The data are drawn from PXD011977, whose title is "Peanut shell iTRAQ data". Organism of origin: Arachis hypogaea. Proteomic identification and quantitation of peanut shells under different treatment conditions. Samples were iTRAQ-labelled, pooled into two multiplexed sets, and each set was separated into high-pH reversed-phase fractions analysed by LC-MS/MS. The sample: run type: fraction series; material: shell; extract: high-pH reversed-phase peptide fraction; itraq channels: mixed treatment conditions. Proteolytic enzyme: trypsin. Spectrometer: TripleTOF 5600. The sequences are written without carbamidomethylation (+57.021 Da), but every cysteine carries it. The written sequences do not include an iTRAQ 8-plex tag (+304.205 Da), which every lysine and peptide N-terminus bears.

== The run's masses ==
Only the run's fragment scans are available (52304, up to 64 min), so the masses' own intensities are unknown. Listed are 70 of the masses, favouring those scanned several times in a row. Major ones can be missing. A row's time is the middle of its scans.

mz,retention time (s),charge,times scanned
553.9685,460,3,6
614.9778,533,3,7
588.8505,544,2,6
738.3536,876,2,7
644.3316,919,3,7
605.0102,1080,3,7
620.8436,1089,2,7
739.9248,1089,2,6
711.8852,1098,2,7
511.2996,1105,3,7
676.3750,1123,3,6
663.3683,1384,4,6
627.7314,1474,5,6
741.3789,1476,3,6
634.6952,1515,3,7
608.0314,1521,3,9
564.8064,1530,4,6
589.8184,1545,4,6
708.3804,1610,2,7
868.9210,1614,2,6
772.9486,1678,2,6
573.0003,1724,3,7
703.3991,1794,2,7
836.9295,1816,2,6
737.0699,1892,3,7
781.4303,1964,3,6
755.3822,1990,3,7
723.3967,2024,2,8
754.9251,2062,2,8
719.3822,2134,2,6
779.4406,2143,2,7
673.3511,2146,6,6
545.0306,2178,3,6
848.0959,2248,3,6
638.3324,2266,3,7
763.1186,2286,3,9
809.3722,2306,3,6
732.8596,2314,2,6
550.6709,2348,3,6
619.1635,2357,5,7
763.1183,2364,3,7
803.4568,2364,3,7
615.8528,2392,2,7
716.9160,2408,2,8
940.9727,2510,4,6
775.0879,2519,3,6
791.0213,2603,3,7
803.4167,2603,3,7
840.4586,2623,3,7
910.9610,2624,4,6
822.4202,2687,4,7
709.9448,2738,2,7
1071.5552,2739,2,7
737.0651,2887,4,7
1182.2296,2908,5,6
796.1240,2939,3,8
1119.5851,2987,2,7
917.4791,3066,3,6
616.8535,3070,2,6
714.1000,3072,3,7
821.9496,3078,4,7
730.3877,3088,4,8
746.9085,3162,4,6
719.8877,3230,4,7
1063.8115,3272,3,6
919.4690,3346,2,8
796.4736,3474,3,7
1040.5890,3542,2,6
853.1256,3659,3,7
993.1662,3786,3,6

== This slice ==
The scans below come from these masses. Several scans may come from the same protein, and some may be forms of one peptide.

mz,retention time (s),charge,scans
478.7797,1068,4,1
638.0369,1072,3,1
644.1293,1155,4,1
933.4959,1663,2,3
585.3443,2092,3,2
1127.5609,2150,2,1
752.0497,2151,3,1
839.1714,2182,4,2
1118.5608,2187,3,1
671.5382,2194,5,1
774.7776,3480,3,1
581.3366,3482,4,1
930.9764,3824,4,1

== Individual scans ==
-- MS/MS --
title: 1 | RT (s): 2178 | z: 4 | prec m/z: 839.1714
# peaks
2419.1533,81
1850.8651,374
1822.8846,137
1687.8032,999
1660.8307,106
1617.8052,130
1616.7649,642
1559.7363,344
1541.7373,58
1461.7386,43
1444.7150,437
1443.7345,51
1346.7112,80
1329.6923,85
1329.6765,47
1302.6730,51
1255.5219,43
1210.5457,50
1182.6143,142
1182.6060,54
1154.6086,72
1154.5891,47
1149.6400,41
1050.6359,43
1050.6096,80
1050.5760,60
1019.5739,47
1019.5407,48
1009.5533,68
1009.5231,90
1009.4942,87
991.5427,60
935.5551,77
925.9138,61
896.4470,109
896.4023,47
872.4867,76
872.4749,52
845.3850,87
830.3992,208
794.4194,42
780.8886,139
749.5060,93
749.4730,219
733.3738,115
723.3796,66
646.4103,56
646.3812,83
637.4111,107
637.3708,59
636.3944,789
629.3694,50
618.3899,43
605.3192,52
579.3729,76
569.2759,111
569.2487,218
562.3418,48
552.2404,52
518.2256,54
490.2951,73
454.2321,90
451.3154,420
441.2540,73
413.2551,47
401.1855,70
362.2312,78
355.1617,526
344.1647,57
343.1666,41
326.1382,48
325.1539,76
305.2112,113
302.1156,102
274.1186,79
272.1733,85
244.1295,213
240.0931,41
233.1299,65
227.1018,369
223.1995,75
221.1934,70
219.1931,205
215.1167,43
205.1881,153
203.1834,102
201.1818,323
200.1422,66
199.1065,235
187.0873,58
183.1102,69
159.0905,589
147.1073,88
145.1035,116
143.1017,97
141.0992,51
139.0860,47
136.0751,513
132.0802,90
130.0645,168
Fragment matches: 451.3154: y1 +K | 579.3729: y2 +Q | 636.3944: y3 +G | 749.4730: y4 +I | 935.5551: y5 +W | 1050.5760: y6 +D | 1149.6400: y7 +V | 362.2312: b1 +G | 490.2951: b2 +Q | 646.3812: b3 +R | 872.4867: b5 +PE | 1019.5739: b6 +F | 1182.6143: b7 +Y | 1329.6923: b8 +F | 1444.7150: b9 +D | 1559.7363: b10 +D | 1616.7649: b11 +G | 1687.8032: b12 +A | 1850.8651: b13 +Y | 925.9138: b13++ | 2419.1533: b18 | 562.3418: y2-NH3 | 629.3694: b3-NH3 | 1541.7373: b10-H2O | 618.3899: a3 | 199.1065: internal PE-CO | 227.1018: internal PE | 355.1617: internal PEQ | 518.2256: internal YPEQ | 136.0751: imm(Y) | 159.0905: imm(W) | 305.2112: intact tag
Rank 1: GQRPEFYFDDGAYPEQVDWIGQK (prob. 99%)
Source protein: NAD(P)-binding domain-containing protein (Ahy_B02g060727, A0A445AJ72)

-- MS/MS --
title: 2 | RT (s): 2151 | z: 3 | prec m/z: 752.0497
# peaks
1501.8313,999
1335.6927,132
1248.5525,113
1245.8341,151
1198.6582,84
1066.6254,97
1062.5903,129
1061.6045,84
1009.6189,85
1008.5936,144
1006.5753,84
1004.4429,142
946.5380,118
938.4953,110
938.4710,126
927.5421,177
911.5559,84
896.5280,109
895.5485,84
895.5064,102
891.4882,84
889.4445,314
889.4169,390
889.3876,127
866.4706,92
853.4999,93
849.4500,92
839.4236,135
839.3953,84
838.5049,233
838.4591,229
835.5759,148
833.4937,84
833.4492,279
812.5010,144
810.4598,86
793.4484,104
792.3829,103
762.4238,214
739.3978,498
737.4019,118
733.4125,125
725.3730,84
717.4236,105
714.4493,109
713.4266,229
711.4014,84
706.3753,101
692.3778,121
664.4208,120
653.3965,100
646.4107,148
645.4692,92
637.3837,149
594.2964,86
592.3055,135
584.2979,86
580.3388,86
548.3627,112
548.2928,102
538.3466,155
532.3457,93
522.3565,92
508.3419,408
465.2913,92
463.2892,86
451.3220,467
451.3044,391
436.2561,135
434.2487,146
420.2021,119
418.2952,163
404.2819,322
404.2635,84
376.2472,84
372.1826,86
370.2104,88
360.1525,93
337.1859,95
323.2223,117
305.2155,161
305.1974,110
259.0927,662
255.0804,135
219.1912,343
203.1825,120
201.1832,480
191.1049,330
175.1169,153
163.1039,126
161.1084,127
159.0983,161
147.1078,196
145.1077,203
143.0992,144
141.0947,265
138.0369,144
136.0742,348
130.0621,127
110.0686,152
Fragment matches: 175.1169: y1 +R | 420.2021: y3 +NM | 889.4169: y8 | 1004.4429: y9 +D | 1248.5525: y11 +PF | 463.2892: b2 +TG | 739.3978: b4 +EF | 838.4591: b5 +V | 810.4598: a5
Rank 1: TGEFVPAPFDPASVDNMR (prob. 90%)
Source protein: Glycerol-3-phosphate acyltransferase, chloroplastic (Ahy_Scaffold1g107403, A0A444WVR5)

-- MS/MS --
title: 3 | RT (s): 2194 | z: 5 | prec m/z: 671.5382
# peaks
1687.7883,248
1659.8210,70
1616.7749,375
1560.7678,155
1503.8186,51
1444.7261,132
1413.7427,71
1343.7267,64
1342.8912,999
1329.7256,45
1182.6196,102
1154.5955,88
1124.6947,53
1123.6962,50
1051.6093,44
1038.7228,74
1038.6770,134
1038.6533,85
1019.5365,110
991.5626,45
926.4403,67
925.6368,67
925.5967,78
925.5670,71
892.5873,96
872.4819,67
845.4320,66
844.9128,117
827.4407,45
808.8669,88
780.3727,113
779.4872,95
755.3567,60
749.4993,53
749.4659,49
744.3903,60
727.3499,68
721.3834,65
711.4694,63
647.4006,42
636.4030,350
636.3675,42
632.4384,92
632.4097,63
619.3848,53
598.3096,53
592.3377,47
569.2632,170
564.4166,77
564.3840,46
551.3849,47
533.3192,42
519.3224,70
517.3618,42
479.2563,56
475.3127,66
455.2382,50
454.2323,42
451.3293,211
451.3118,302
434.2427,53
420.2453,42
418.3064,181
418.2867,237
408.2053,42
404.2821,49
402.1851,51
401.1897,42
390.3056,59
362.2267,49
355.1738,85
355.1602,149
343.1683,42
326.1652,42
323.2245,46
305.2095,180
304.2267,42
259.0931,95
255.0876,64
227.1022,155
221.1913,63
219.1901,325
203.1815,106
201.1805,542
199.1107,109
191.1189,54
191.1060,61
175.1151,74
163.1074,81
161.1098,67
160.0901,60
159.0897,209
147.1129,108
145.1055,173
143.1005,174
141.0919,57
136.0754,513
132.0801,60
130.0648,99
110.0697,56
Same neutral mass as scan 1, in a different charge state and at about the same time. Recurring here: scan 1's b5, b7, b9, b11, b12, y1 and y3.
Fragment matches: 451.3118: y1 +K | 636.4030: y3 +GQ | 1503.8186: y10 | 872.4819: b5 | 1182.6196: b7 +FY | 1444.7261: b9 +FD | 780.3727: b10++ +D | 1616.7749: b11 +G | 1687.7883: b12 +A | 355.1602: internal PEQ | 454.2323: internal PEQV | 136.0754: imm(Y) | 159.0897: imm(W) | 305.2095: intact tag
Rank 1: GQRPEFYFDDGAYPEQVDWIGQK (prob. 90%)
Source protein: NAD(P)-binding domain-containing protein (Ahy_B02g060727, A0A445AJ72)

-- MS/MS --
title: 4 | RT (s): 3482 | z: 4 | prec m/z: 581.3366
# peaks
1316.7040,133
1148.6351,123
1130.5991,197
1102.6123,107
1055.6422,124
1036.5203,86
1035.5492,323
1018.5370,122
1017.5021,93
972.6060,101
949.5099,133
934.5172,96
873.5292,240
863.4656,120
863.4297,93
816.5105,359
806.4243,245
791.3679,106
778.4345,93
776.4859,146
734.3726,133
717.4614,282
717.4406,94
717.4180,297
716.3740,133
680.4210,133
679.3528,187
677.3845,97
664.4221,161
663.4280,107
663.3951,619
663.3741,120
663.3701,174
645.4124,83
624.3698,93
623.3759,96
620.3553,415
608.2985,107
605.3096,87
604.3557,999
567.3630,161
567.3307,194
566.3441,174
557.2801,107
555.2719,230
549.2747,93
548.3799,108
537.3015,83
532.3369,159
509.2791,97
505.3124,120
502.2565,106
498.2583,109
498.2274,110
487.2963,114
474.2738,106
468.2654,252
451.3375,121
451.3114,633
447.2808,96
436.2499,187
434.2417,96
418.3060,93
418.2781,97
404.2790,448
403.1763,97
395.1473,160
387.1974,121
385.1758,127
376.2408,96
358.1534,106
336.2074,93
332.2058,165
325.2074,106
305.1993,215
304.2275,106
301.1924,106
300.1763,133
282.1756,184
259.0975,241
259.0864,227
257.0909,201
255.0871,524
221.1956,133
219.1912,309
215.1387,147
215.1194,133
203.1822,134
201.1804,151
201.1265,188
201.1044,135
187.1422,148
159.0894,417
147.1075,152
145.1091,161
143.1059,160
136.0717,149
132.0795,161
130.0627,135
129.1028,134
Fragment matches: 451.3114: y1 +K | 566.3441: y2 +D | 663.3951: y3 +P | 332.2058: y3++ | 776.4859: y4 +L | 404.2790: b1 +V | 620.3553: b3 +TN[Deamidated] | 806.4243: b4 +W | 863.4656: b5 +G | 1035.5492: b7 +AT | 1148.6351: b8 +L | 1130.5991: b8-H2O | 1316.7040: b10-H2O | 778.4345: a4 | 159.0894: imm(W)
Rank 1: VTN[Deamidated]WGATLVSLVLPDK (prob. 98%)
Source protein: Aldose 1-epimerase (Ahy_B10g105459, A0A444X861)

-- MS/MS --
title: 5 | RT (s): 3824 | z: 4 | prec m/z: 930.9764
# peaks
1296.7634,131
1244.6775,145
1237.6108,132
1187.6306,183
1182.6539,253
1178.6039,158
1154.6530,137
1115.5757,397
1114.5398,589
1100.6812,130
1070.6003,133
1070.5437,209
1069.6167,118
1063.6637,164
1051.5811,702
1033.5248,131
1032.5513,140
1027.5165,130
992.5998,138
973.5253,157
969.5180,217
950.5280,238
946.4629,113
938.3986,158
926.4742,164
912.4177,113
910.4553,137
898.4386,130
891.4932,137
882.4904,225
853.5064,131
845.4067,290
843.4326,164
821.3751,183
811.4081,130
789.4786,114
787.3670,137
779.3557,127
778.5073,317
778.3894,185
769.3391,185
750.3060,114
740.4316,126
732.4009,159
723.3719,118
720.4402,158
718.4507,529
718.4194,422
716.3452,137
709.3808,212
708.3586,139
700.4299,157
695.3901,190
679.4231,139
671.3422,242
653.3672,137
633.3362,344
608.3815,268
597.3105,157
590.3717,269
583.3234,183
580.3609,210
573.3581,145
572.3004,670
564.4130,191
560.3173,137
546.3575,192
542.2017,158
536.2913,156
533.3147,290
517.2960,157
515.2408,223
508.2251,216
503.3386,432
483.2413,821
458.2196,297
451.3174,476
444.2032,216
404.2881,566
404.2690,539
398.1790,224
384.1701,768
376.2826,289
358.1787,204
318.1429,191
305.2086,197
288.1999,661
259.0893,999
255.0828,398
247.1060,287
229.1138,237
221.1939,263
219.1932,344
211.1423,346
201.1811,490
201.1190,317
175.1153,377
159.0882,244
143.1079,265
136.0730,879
Fragment matches: no ion series assigned
Rank 1: no reliable match

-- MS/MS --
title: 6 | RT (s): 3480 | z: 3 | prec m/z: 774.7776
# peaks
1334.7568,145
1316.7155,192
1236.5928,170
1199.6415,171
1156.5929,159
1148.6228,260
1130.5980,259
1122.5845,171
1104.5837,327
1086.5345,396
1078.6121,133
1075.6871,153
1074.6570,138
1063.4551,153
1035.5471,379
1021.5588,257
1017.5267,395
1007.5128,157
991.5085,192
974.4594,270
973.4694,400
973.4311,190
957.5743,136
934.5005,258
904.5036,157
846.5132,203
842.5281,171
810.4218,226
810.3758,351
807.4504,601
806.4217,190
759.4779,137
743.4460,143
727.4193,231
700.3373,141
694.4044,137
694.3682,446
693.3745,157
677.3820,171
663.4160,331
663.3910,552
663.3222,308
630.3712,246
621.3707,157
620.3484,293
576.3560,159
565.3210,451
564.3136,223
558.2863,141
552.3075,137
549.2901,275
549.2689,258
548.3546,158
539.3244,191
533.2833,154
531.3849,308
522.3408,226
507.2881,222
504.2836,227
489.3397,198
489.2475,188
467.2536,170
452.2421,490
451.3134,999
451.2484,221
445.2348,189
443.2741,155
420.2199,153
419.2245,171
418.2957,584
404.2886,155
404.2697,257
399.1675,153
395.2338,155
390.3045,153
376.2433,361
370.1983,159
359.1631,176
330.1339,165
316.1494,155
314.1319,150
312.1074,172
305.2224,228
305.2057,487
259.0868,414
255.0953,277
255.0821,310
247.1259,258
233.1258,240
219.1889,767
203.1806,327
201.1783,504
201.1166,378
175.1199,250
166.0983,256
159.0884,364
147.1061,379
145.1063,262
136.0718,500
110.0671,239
Same neutral mass as scan 4, in a different charge state and at about the same time. Shared peaks include that scan's b1, b3, b4, b7, b8, y1 and y3.
Fragment matches: 451.3134: y1 +K | 663.3910: y3 +PD | 1075.6871: y7 | 404.2886: b1 +V | 620.3484: b3 +TN[Deamidated] | 806.4217: b4 +W | 934.5005: b6 +GA | 1035.5471: b7 +T | 1148.6228: b8 +L | 1017.5267: b7-H2O | 1130.5980: b8-H2O | 1316.7155: b10-H2O
Rank 1: VTN[Deamidated]WGATLVSLVLPDK (prob. 90%)
Source protein: Aldose 1-epimerase (Ahy_B10g105459, A0A444X861)

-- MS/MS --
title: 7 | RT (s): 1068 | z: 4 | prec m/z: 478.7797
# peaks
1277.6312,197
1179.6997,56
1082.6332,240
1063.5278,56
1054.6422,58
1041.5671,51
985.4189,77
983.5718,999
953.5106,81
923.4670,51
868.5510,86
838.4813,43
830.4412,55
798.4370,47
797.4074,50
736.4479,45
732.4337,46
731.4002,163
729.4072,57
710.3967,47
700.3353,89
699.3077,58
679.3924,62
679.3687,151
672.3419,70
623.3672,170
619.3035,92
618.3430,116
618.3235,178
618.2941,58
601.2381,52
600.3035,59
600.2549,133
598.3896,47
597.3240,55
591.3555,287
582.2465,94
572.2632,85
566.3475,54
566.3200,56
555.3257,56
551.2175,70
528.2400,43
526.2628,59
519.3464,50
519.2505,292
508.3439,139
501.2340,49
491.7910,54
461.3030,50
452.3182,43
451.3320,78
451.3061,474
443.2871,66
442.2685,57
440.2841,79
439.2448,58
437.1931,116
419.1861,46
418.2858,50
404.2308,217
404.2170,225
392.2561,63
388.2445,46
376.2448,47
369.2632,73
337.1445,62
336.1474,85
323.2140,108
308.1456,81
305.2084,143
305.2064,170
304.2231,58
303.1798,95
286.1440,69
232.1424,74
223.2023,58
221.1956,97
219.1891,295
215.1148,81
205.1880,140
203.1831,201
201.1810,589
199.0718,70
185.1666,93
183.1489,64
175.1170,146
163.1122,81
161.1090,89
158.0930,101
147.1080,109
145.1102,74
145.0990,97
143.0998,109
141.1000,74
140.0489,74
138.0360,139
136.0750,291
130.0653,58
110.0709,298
Fragment matches: 175.1170: y1 +R | 232.1424: y2 +G | 303.1798: y3 +A | 404.2308: y4 +T | 519.2505: y5 +D | 618.3235: y6 +V | 731.4002: y7 +I | 369.2632: b1++ +K | 868.5510: b2 +M | 983.5718: b3 +D | 1082.6332: b4 +V | 591.3555: b5++ +V | 158.0930: y1-NH3 | 215.1148: y2-NH3 | 501.2340: y5-H2O | 600.3035: y6-H2O
Rank 1: KMDVVIVDTAGR (prob. 99%)
Source protein: signal-recognition-particle GTPase (Ahy_A06g028200, A0A445CQI5)

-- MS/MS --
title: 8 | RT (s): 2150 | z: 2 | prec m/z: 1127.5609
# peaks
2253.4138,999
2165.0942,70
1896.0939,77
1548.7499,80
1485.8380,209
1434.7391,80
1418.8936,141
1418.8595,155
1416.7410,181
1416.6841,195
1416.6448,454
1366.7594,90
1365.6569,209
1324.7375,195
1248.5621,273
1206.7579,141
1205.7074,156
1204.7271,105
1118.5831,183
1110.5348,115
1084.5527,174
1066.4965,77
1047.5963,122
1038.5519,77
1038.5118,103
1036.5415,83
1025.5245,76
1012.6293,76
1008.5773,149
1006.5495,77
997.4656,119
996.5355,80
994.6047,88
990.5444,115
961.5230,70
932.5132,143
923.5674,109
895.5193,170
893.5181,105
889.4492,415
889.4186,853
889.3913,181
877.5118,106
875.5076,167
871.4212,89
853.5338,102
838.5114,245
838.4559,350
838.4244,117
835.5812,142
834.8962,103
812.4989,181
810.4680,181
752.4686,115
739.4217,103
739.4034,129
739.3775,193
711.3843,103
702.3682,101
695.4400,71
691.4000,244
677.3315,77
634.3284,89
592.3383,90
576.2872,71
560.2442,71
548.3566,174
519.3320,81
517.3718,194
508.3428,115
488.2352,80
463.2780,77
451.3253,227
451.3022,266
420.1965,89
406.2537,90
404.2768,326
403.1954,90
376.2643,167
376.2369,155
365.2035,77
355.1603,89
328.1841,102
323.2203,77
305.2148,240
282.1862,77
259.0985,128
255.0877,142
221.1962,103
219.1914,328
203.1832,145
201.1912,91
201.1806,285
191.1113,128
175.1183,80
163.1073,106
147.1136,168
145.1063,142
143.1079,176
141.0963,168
Same neutral mass as scan 2, in a different charge state and at about the same time. Recurring here: that scan's b2, b4, b5, y1, y3, y8 and y11.
Fragment matches: 175.1183: y1 +R | 420.1965: y3 +NM | 889.4186: y8 | 1248.5621: y11 +PFD | 1416.6448: y13 +PA | 406.2537: b1 +T | 463.2780: b2 +G | 739.4034: b4 +EF | 838.4559: b5 +V | 1006.5495: b7 +PA | 871.4212: y8-H2O
Rank 1: TGEFVPAPFDPASVDNMR (prob. 90%)
Source protein: Glycerol-3-phosphate acyltransferase, chloroplastic (Ahy_Scaffold1g107403, A0A444WVR5)

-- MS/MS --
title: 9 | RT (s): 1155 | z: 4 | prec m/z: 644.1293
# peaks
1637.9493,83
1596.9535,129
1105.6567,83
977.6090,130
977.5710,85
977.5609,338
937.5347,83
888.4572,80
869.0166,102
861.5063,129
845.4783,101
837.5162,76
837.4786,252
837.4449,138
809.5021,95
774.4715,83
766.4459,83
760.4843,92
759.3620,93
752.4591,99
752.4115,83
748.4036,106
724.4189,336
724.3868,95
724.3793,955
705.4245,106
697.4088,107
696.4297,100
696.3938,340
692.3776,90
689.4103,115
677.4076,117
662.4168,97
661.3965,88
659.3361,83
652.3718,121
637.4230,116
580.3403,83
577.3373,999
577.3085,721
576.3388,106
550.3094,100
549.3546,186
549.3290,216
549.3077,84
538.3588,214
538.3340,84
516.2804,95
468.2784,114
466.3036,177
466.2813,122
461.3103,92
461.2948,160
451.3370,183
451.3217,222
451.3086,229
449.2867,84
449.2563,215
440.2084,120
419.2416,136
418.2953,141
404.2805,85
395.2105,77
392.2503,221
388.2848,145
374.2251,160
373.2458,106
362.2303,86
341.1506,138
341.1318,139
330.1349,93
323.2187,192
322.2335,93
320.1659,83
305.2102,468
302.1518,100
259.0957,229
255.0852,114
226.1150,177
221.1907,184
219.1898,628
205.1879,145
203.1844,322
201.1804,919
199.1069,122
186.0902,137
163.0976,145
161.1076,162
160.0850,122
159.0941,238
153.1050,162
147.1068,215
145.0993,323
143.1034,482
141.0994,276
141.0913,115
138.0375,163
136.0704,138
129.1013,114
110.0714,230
Fragment matches: 451.3217: y1 +K | 538.3588: y2 +S | 637.4230: y3 +V | 752.4591: y4 +D | 977.5609: y6 +PQ | 705.4245: y7++ +K | 1637.9493: y9 +EV | 869.0166: y10++ +V | 392.2503: b1 +S | 724.3868: b4 +GQF | 837.4786: b5 +I | 1596.9535: b9 | 696.4297: y7-H2O++ | 549.3290: a3
Rank 1: SGQFIVEVKPQDVSK (prob. 90%)
Source protein: alpha,alpha-trehalose-phosphate synthase (UDP-forming) (Ahy_A03g015044, A0A445DZI3)

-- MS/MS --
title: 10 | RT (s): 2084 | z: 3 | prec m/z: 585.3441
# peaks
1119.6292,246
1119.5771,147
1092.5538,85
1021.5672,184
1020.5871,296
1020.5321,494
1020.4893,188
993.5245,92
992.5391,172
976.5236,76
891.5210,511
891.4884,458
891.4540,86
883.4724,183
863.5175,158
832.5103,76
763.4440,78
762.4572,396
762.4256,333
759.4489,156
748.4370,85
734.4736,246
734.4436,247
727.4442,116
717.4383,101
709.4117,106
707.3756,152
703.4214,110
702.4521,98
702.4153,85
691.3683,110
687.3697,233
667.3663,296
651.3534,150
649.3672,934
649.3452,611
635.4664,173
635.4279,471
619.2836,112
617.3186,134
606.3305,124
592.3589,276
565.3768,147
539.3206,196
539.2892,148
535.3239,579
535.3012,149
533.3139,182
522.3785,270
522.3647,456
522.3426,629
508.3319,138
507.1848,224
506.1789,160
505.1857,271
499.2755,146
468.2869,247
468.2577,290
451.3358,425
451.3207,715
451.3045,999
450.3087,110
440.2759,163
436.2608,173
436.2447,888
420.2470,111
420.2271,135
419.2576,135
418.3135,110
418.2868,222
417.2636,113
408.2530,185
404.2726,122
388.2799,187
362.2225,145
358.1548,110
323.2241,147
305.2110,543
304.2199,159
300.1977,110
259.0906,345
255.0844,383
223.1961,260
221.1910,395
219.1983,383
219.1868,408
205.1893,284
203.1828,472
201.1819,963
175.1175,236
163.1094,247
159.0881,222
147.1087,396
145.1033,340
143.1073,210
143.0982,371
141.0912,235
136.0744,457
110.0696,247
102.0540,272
Fragment matches: no ion series assigned
Rank 1: not identified

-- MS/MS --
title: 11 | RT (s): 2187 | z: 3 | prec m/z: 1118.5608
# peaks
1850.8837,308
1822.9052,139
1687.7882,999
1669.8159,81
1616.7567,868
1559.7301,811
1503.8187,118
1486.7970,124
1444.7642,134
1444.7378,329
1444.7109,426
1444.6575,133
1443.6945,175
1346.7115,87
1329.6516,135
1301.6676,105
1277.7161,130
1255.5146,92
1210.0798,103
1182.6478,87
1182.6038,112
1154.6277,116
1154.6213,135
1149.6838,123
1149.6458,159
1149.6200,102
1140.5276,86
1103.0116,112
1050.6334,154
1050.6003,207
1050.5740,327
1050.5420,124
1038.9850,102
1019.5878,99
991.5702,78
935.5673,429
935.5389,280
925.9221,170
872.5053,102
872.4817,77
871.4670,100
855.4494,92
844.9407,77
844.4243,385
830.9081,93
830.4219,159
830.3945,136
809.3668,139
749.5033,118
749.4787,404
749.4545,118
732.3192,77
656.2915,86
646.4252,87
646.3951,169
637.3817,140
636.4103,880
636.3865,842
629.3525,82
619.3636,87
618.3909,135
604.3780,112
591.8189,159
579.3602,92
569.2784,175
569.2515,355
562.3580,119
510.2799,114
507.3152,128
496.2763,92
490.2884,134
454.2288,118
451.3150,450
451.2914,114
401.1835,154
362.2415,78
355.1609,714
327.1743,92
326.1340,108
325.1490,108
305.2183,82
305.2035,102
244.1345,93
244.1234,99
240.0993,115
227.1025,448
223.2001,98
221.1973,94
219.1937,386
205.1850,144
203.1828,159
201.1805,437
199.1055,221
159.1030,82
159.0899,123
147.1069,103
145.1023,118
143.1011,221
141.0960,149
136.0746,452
Same neutral mass as scan 1, in a different charge state and at about the same time. Recurring here: that scan's b12, b13, b13++, y1, y3, y4, y5 and y7.
Fragment matches: 451.3150: y1 +K | 636.3865: y3 +GQ | 749.4787: y4 +I | 935.5673: y5 +W | 1050.6003: y6 +D | 1149.6458: y7 +V | 1277.7161: y8 +Q | 1503.8187: y10 +PE | 490.2884: b2 +GQ | 646.3951: b3 +R | 872.4817: b5 +PE | 510.2799: b6++ +F | 1182.6038: b7 +Y | 591.8189: b7++ | 1444.7109: b9 +FD | 1559.7301: b10 +D | 1616.7567: b11 +G | 1687.7882: b12 +A | 1850.8837: b13 +Y | 925.9221: b13++ | 1038.9850: b15++ +PE | 1103.0116: b16++ +Q | 1210.0798: b18++ +VD | 562.3580: y2-NH3 | 619.3636: y3-NH3 | 1486.7970: y10-NH3 | 855.4494: b5-NH3 | 1669.8159: b12-H2O | 1443.6945: b22-NH3++ | 618.3909: a3 | 1154.6213: a7 | 199.1055: internal PE-CO | 227.1025: internal PE | 355.1609: internal PEQ | 454.2288: internal PEQV | 569.2515: internal PEQVD | 136.0746: imm(Y) | 159.0899: imm(W)
Rank 1: GQRPEFYFDDGAYPEQVDWIGQK (prob. 99%)
Source protein: NAD(P)-binding domain-containing protein (Ahy_B02g060727, A0A445AJ72)

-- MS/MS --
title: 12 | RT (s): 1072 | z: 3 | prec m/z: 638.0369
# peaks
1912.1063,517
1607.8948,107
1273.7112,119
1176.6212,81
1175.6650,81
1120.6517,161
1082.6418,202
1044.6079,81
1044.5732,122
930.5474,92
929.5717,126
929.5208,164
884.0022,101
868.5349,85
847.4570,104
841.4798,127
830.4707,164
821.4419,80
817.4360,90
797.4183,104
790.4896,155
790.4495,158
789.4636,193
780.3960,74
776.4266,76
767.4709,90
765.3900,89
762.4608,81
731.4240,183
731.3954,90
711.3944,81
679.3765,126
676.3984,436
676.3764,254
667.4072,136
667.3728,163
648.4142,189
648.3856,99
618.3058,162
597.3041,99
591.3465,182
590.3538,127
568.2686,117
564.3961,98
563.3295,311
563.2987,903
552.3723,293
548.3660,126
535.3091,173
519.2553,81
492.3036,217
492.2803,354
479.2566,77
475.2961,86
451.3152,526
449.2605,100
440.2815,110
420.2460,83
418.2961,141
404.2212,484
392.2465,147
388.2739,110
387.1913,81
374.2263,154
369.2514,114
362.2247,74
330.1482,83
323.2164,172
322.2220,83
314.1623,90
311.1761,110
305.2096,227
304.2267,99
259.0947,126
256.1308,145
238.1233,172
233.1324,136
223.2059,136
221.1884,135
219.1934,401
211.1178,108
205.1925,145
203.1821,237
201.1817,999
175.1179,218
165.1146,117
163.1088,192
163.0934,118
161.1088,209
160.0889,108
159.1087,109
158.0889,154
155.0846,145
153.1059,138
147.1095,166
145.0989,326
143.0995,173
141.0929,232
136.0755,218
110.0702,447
Same neutral mass as scan 7, at another charge and at about the same time. Recurring here: that scan's b4, y1, y4, y5 and y7.
Fragment matches: 175.1179: y1 +R | 404.2212: y4 +TAG | 519.2553: y5 +D | 731.3954: y7 +IV | 830.4707: y8 +V | 1044.5732: y10 +DV | 492.3036: b3++ +KMD | 1082.6418: b4 +V | 387.1913: y4-NH3 | 1912.1063: precursor | 305.2096: intact tag
Rank 1: KMDVVIVDTAGR (prob. 90%)
Source protein: signal-recognition-particle GTPase (Ahy_A06g028200, A0A445CQI5)

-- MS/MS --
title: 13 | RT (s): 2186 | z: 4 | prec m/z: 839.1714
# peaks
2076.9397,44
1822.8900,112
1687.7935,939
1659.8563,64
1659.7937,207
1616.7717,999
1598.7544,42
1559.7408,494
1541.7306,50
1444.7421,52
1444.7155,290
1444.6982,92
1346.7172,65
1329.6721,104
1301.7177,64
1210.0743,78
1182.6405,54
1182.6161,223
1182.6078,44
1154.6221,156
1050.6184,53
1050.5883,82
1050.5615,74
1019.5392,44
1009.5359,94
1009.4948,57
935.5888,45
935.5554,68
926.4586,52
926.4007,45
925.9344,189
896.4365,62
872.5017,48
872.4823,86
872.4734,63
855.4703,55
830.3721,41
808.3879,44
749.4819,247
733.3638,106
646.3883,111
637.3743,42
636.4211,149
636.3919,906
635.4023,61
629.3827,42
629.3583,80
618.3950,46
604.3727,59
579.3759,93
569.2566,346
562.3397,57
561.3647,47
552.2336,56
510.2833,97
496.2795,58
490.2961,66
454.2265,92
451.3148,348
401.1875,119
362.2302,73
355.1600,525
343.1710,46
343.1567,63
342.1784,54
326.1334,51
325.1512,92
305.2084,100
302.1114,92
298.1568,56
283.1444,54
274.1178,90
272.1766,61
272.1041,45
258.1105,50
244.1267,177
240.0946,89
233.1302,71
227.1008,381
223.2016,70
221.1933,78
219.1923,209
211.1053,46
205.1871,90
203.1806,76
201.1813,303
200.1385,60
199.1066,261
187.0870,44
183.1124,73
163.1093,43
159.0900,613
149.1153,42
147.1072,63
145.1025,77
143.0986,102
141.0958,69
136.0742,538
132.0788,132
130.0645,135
The same precursor as scan 1 and at about the same time. The peaks in common include that scan's b12, b13++, y1, y2, y3, y4, y5 and y6.
Fragment matches: 451.3148: y1 +K | 579.3759: y2 +Q | 636.3919: y3 +G | 749.4819: y4 +I | 935.5554: y5 +W | 1050.5883: y6 +D | 362.2302: b1 +G | 490.2961: b2 +Q | 646.3883: b3 +R | 872.4823: b5 +PE | 1019.5392: b6 +F | 510.2833: b6++ | 1182.6161: b7 +Y | 1329.6721: b8 +F | 1444.7155: b9 +D | 1559.7408: b10 +D | 1616.7717: b11 +G | 1687.7935: b12 +A | 925.9344: b13++ +Y | 2076.9397: b15 +PE | 1210.0743: b18++ +QVD | 561.3647: y2-H2O | 562.3397: y2-NH3 | 629.3583: b3-NH3 | 855.4703: b5-NH3 | 1541.7306: b10-H2O | 1598.7544: b11-H2O | 618.3950: a3 | 1154.6221: a7 | 1659.7937: a12 | 199.1066: internal PE-CO | 227.1008: internal PE | 274.1178: internal DW-CO | 302.1114: internal DW | 355.1600: internal PEQ | 454.2265: internal PEQV | 569.2566: internal PEQVD | 136.0742: imm(Y) | 159.0900: imm(W)
Rank 1: GQRPEFYFDDGAYPEQVDWIGQK (prob. 99%)
Source protein: NAD(P)-binding domain-containing protein (Ahy_B02g060727, A0A445AJ72)

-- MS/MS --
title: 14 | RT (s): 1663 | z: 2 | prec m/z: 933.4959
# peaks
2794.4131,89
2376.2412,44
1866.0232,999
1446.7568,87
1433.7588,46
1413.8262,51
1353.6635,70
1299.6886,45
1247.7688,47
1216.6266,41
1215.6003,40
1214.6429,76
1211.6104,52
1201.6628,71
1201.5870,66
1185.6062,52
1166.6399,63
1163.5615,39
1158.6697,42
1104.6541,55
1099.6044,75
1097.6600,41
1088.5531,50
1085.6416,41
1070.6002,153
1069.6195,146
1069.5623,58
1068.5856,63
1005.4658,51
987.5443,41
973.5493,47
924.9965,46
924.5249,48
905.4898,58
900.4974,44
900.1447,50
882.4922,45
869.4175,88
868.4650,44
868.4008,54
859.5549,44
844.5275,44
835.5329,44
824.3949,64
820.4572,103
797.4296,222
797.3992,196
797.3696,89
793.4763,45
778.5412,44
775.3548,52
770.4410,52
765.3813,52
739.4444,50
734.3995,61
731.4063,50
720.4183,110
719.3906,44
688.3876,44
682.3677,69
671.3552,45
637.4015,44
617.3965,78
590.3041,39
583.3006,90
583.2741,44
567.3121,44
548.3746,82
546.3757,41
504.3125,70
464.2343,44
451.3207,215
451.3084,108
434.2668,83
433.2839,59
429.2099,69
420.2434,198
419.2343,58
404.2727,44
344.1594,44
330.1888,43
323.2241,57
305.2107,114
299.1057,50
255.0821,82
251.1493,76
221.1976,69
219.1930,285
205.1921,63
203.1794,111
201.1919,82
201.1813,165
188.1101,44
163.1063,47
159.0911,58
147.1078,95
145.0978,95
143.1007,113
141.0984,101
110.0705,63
Fragment matches: 451.3207: y1 +K | 637.4015: y2 +W | 1069.6195: y6 | 1446.7568: y9 +YVD | 420.2434: b1 +D | 583.3006: b2 +Y | 682.3677: b3 +V | 797.3992: b4 +D | 1211.6104: b8-H2O | 924.9965: precursor-NH3++ | 159.0911: imm(W)
Rank 1: DYVDPSFTWK (prob. 90%)
Source protein: RmlD-like substrate binding domain-containing protein (Ahy_B05g079164, A0A444Z945)

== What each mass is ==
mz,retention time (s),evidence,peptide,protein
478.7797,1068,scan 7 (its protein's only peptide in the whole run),KMDVVIVDTAGR,signal-recognition-particle GTPase (A0A445CQI5) (rests on one peptide)
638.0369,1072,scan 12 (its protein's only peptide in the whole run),KMDVVIVDTAGR,signal-recognition-particle GTPase (A0A445CQI5) (rests on one peptide)
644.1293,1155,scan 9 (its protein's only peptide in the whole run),SGQFIVEVKPQDVSK,"alpha,alpha-trehalose-phosphate synthase (UDP-forming) (A0A445DZI3) (rests on one peptide)"
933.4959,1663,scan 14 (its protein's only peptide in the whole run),DYVDPSFTWK,RmlD-like substrate binding domain-containing protein (A0A444Z945) (rests on one peptide)
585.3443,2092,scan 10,unknown,-
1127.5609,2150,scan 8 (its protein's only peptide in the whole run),TGEFVPAPFDPASVDNMR,"Glycerol-3-phosphate acyltransferase, chloroplastic (A0A444WVR5) (rests on one peptide)"
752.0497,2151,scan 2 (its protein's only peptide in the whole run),TGEFVPAPFDPASVDNMR,"Glycerol-3-phosphate acyltransferase, chloroplastic (A0A444WVR5) (rests on one peptide)"
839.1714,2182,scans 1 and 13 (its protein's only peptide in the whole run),GQRPEFYFDDGAYPEQVDWIGQK,NAD(P)-binding domain-containing protein (A0A445AJ72) (rests on one peptide)
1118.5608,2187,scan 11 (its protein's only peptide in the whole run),GQRPEFYFDDGAYPEQVDWIGQK,NAD(P)-binding domain-containing protein (A0A445AJ72) (rests on one peptide)
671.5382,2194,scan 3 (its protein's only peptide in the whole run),GQRPEFYFDDGAYPEQVDWIGQK,NAD(P)-binding domain-containing protein (A0A445AJ72) (rests on one peptide)
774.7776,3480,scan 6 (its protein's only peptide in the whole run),VTN[Deamidated]WGATLVSLVLPDK,Aldose 1-epimerase (A0A444X861) (rests on one peptide)
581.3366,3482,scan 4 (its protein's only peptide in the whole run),VTN[Deamidated]WGATLVSLVLPDK,Aldose 1-epimerase (A0A444X861) (rests on one peptide)
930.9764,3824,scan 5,unknown,-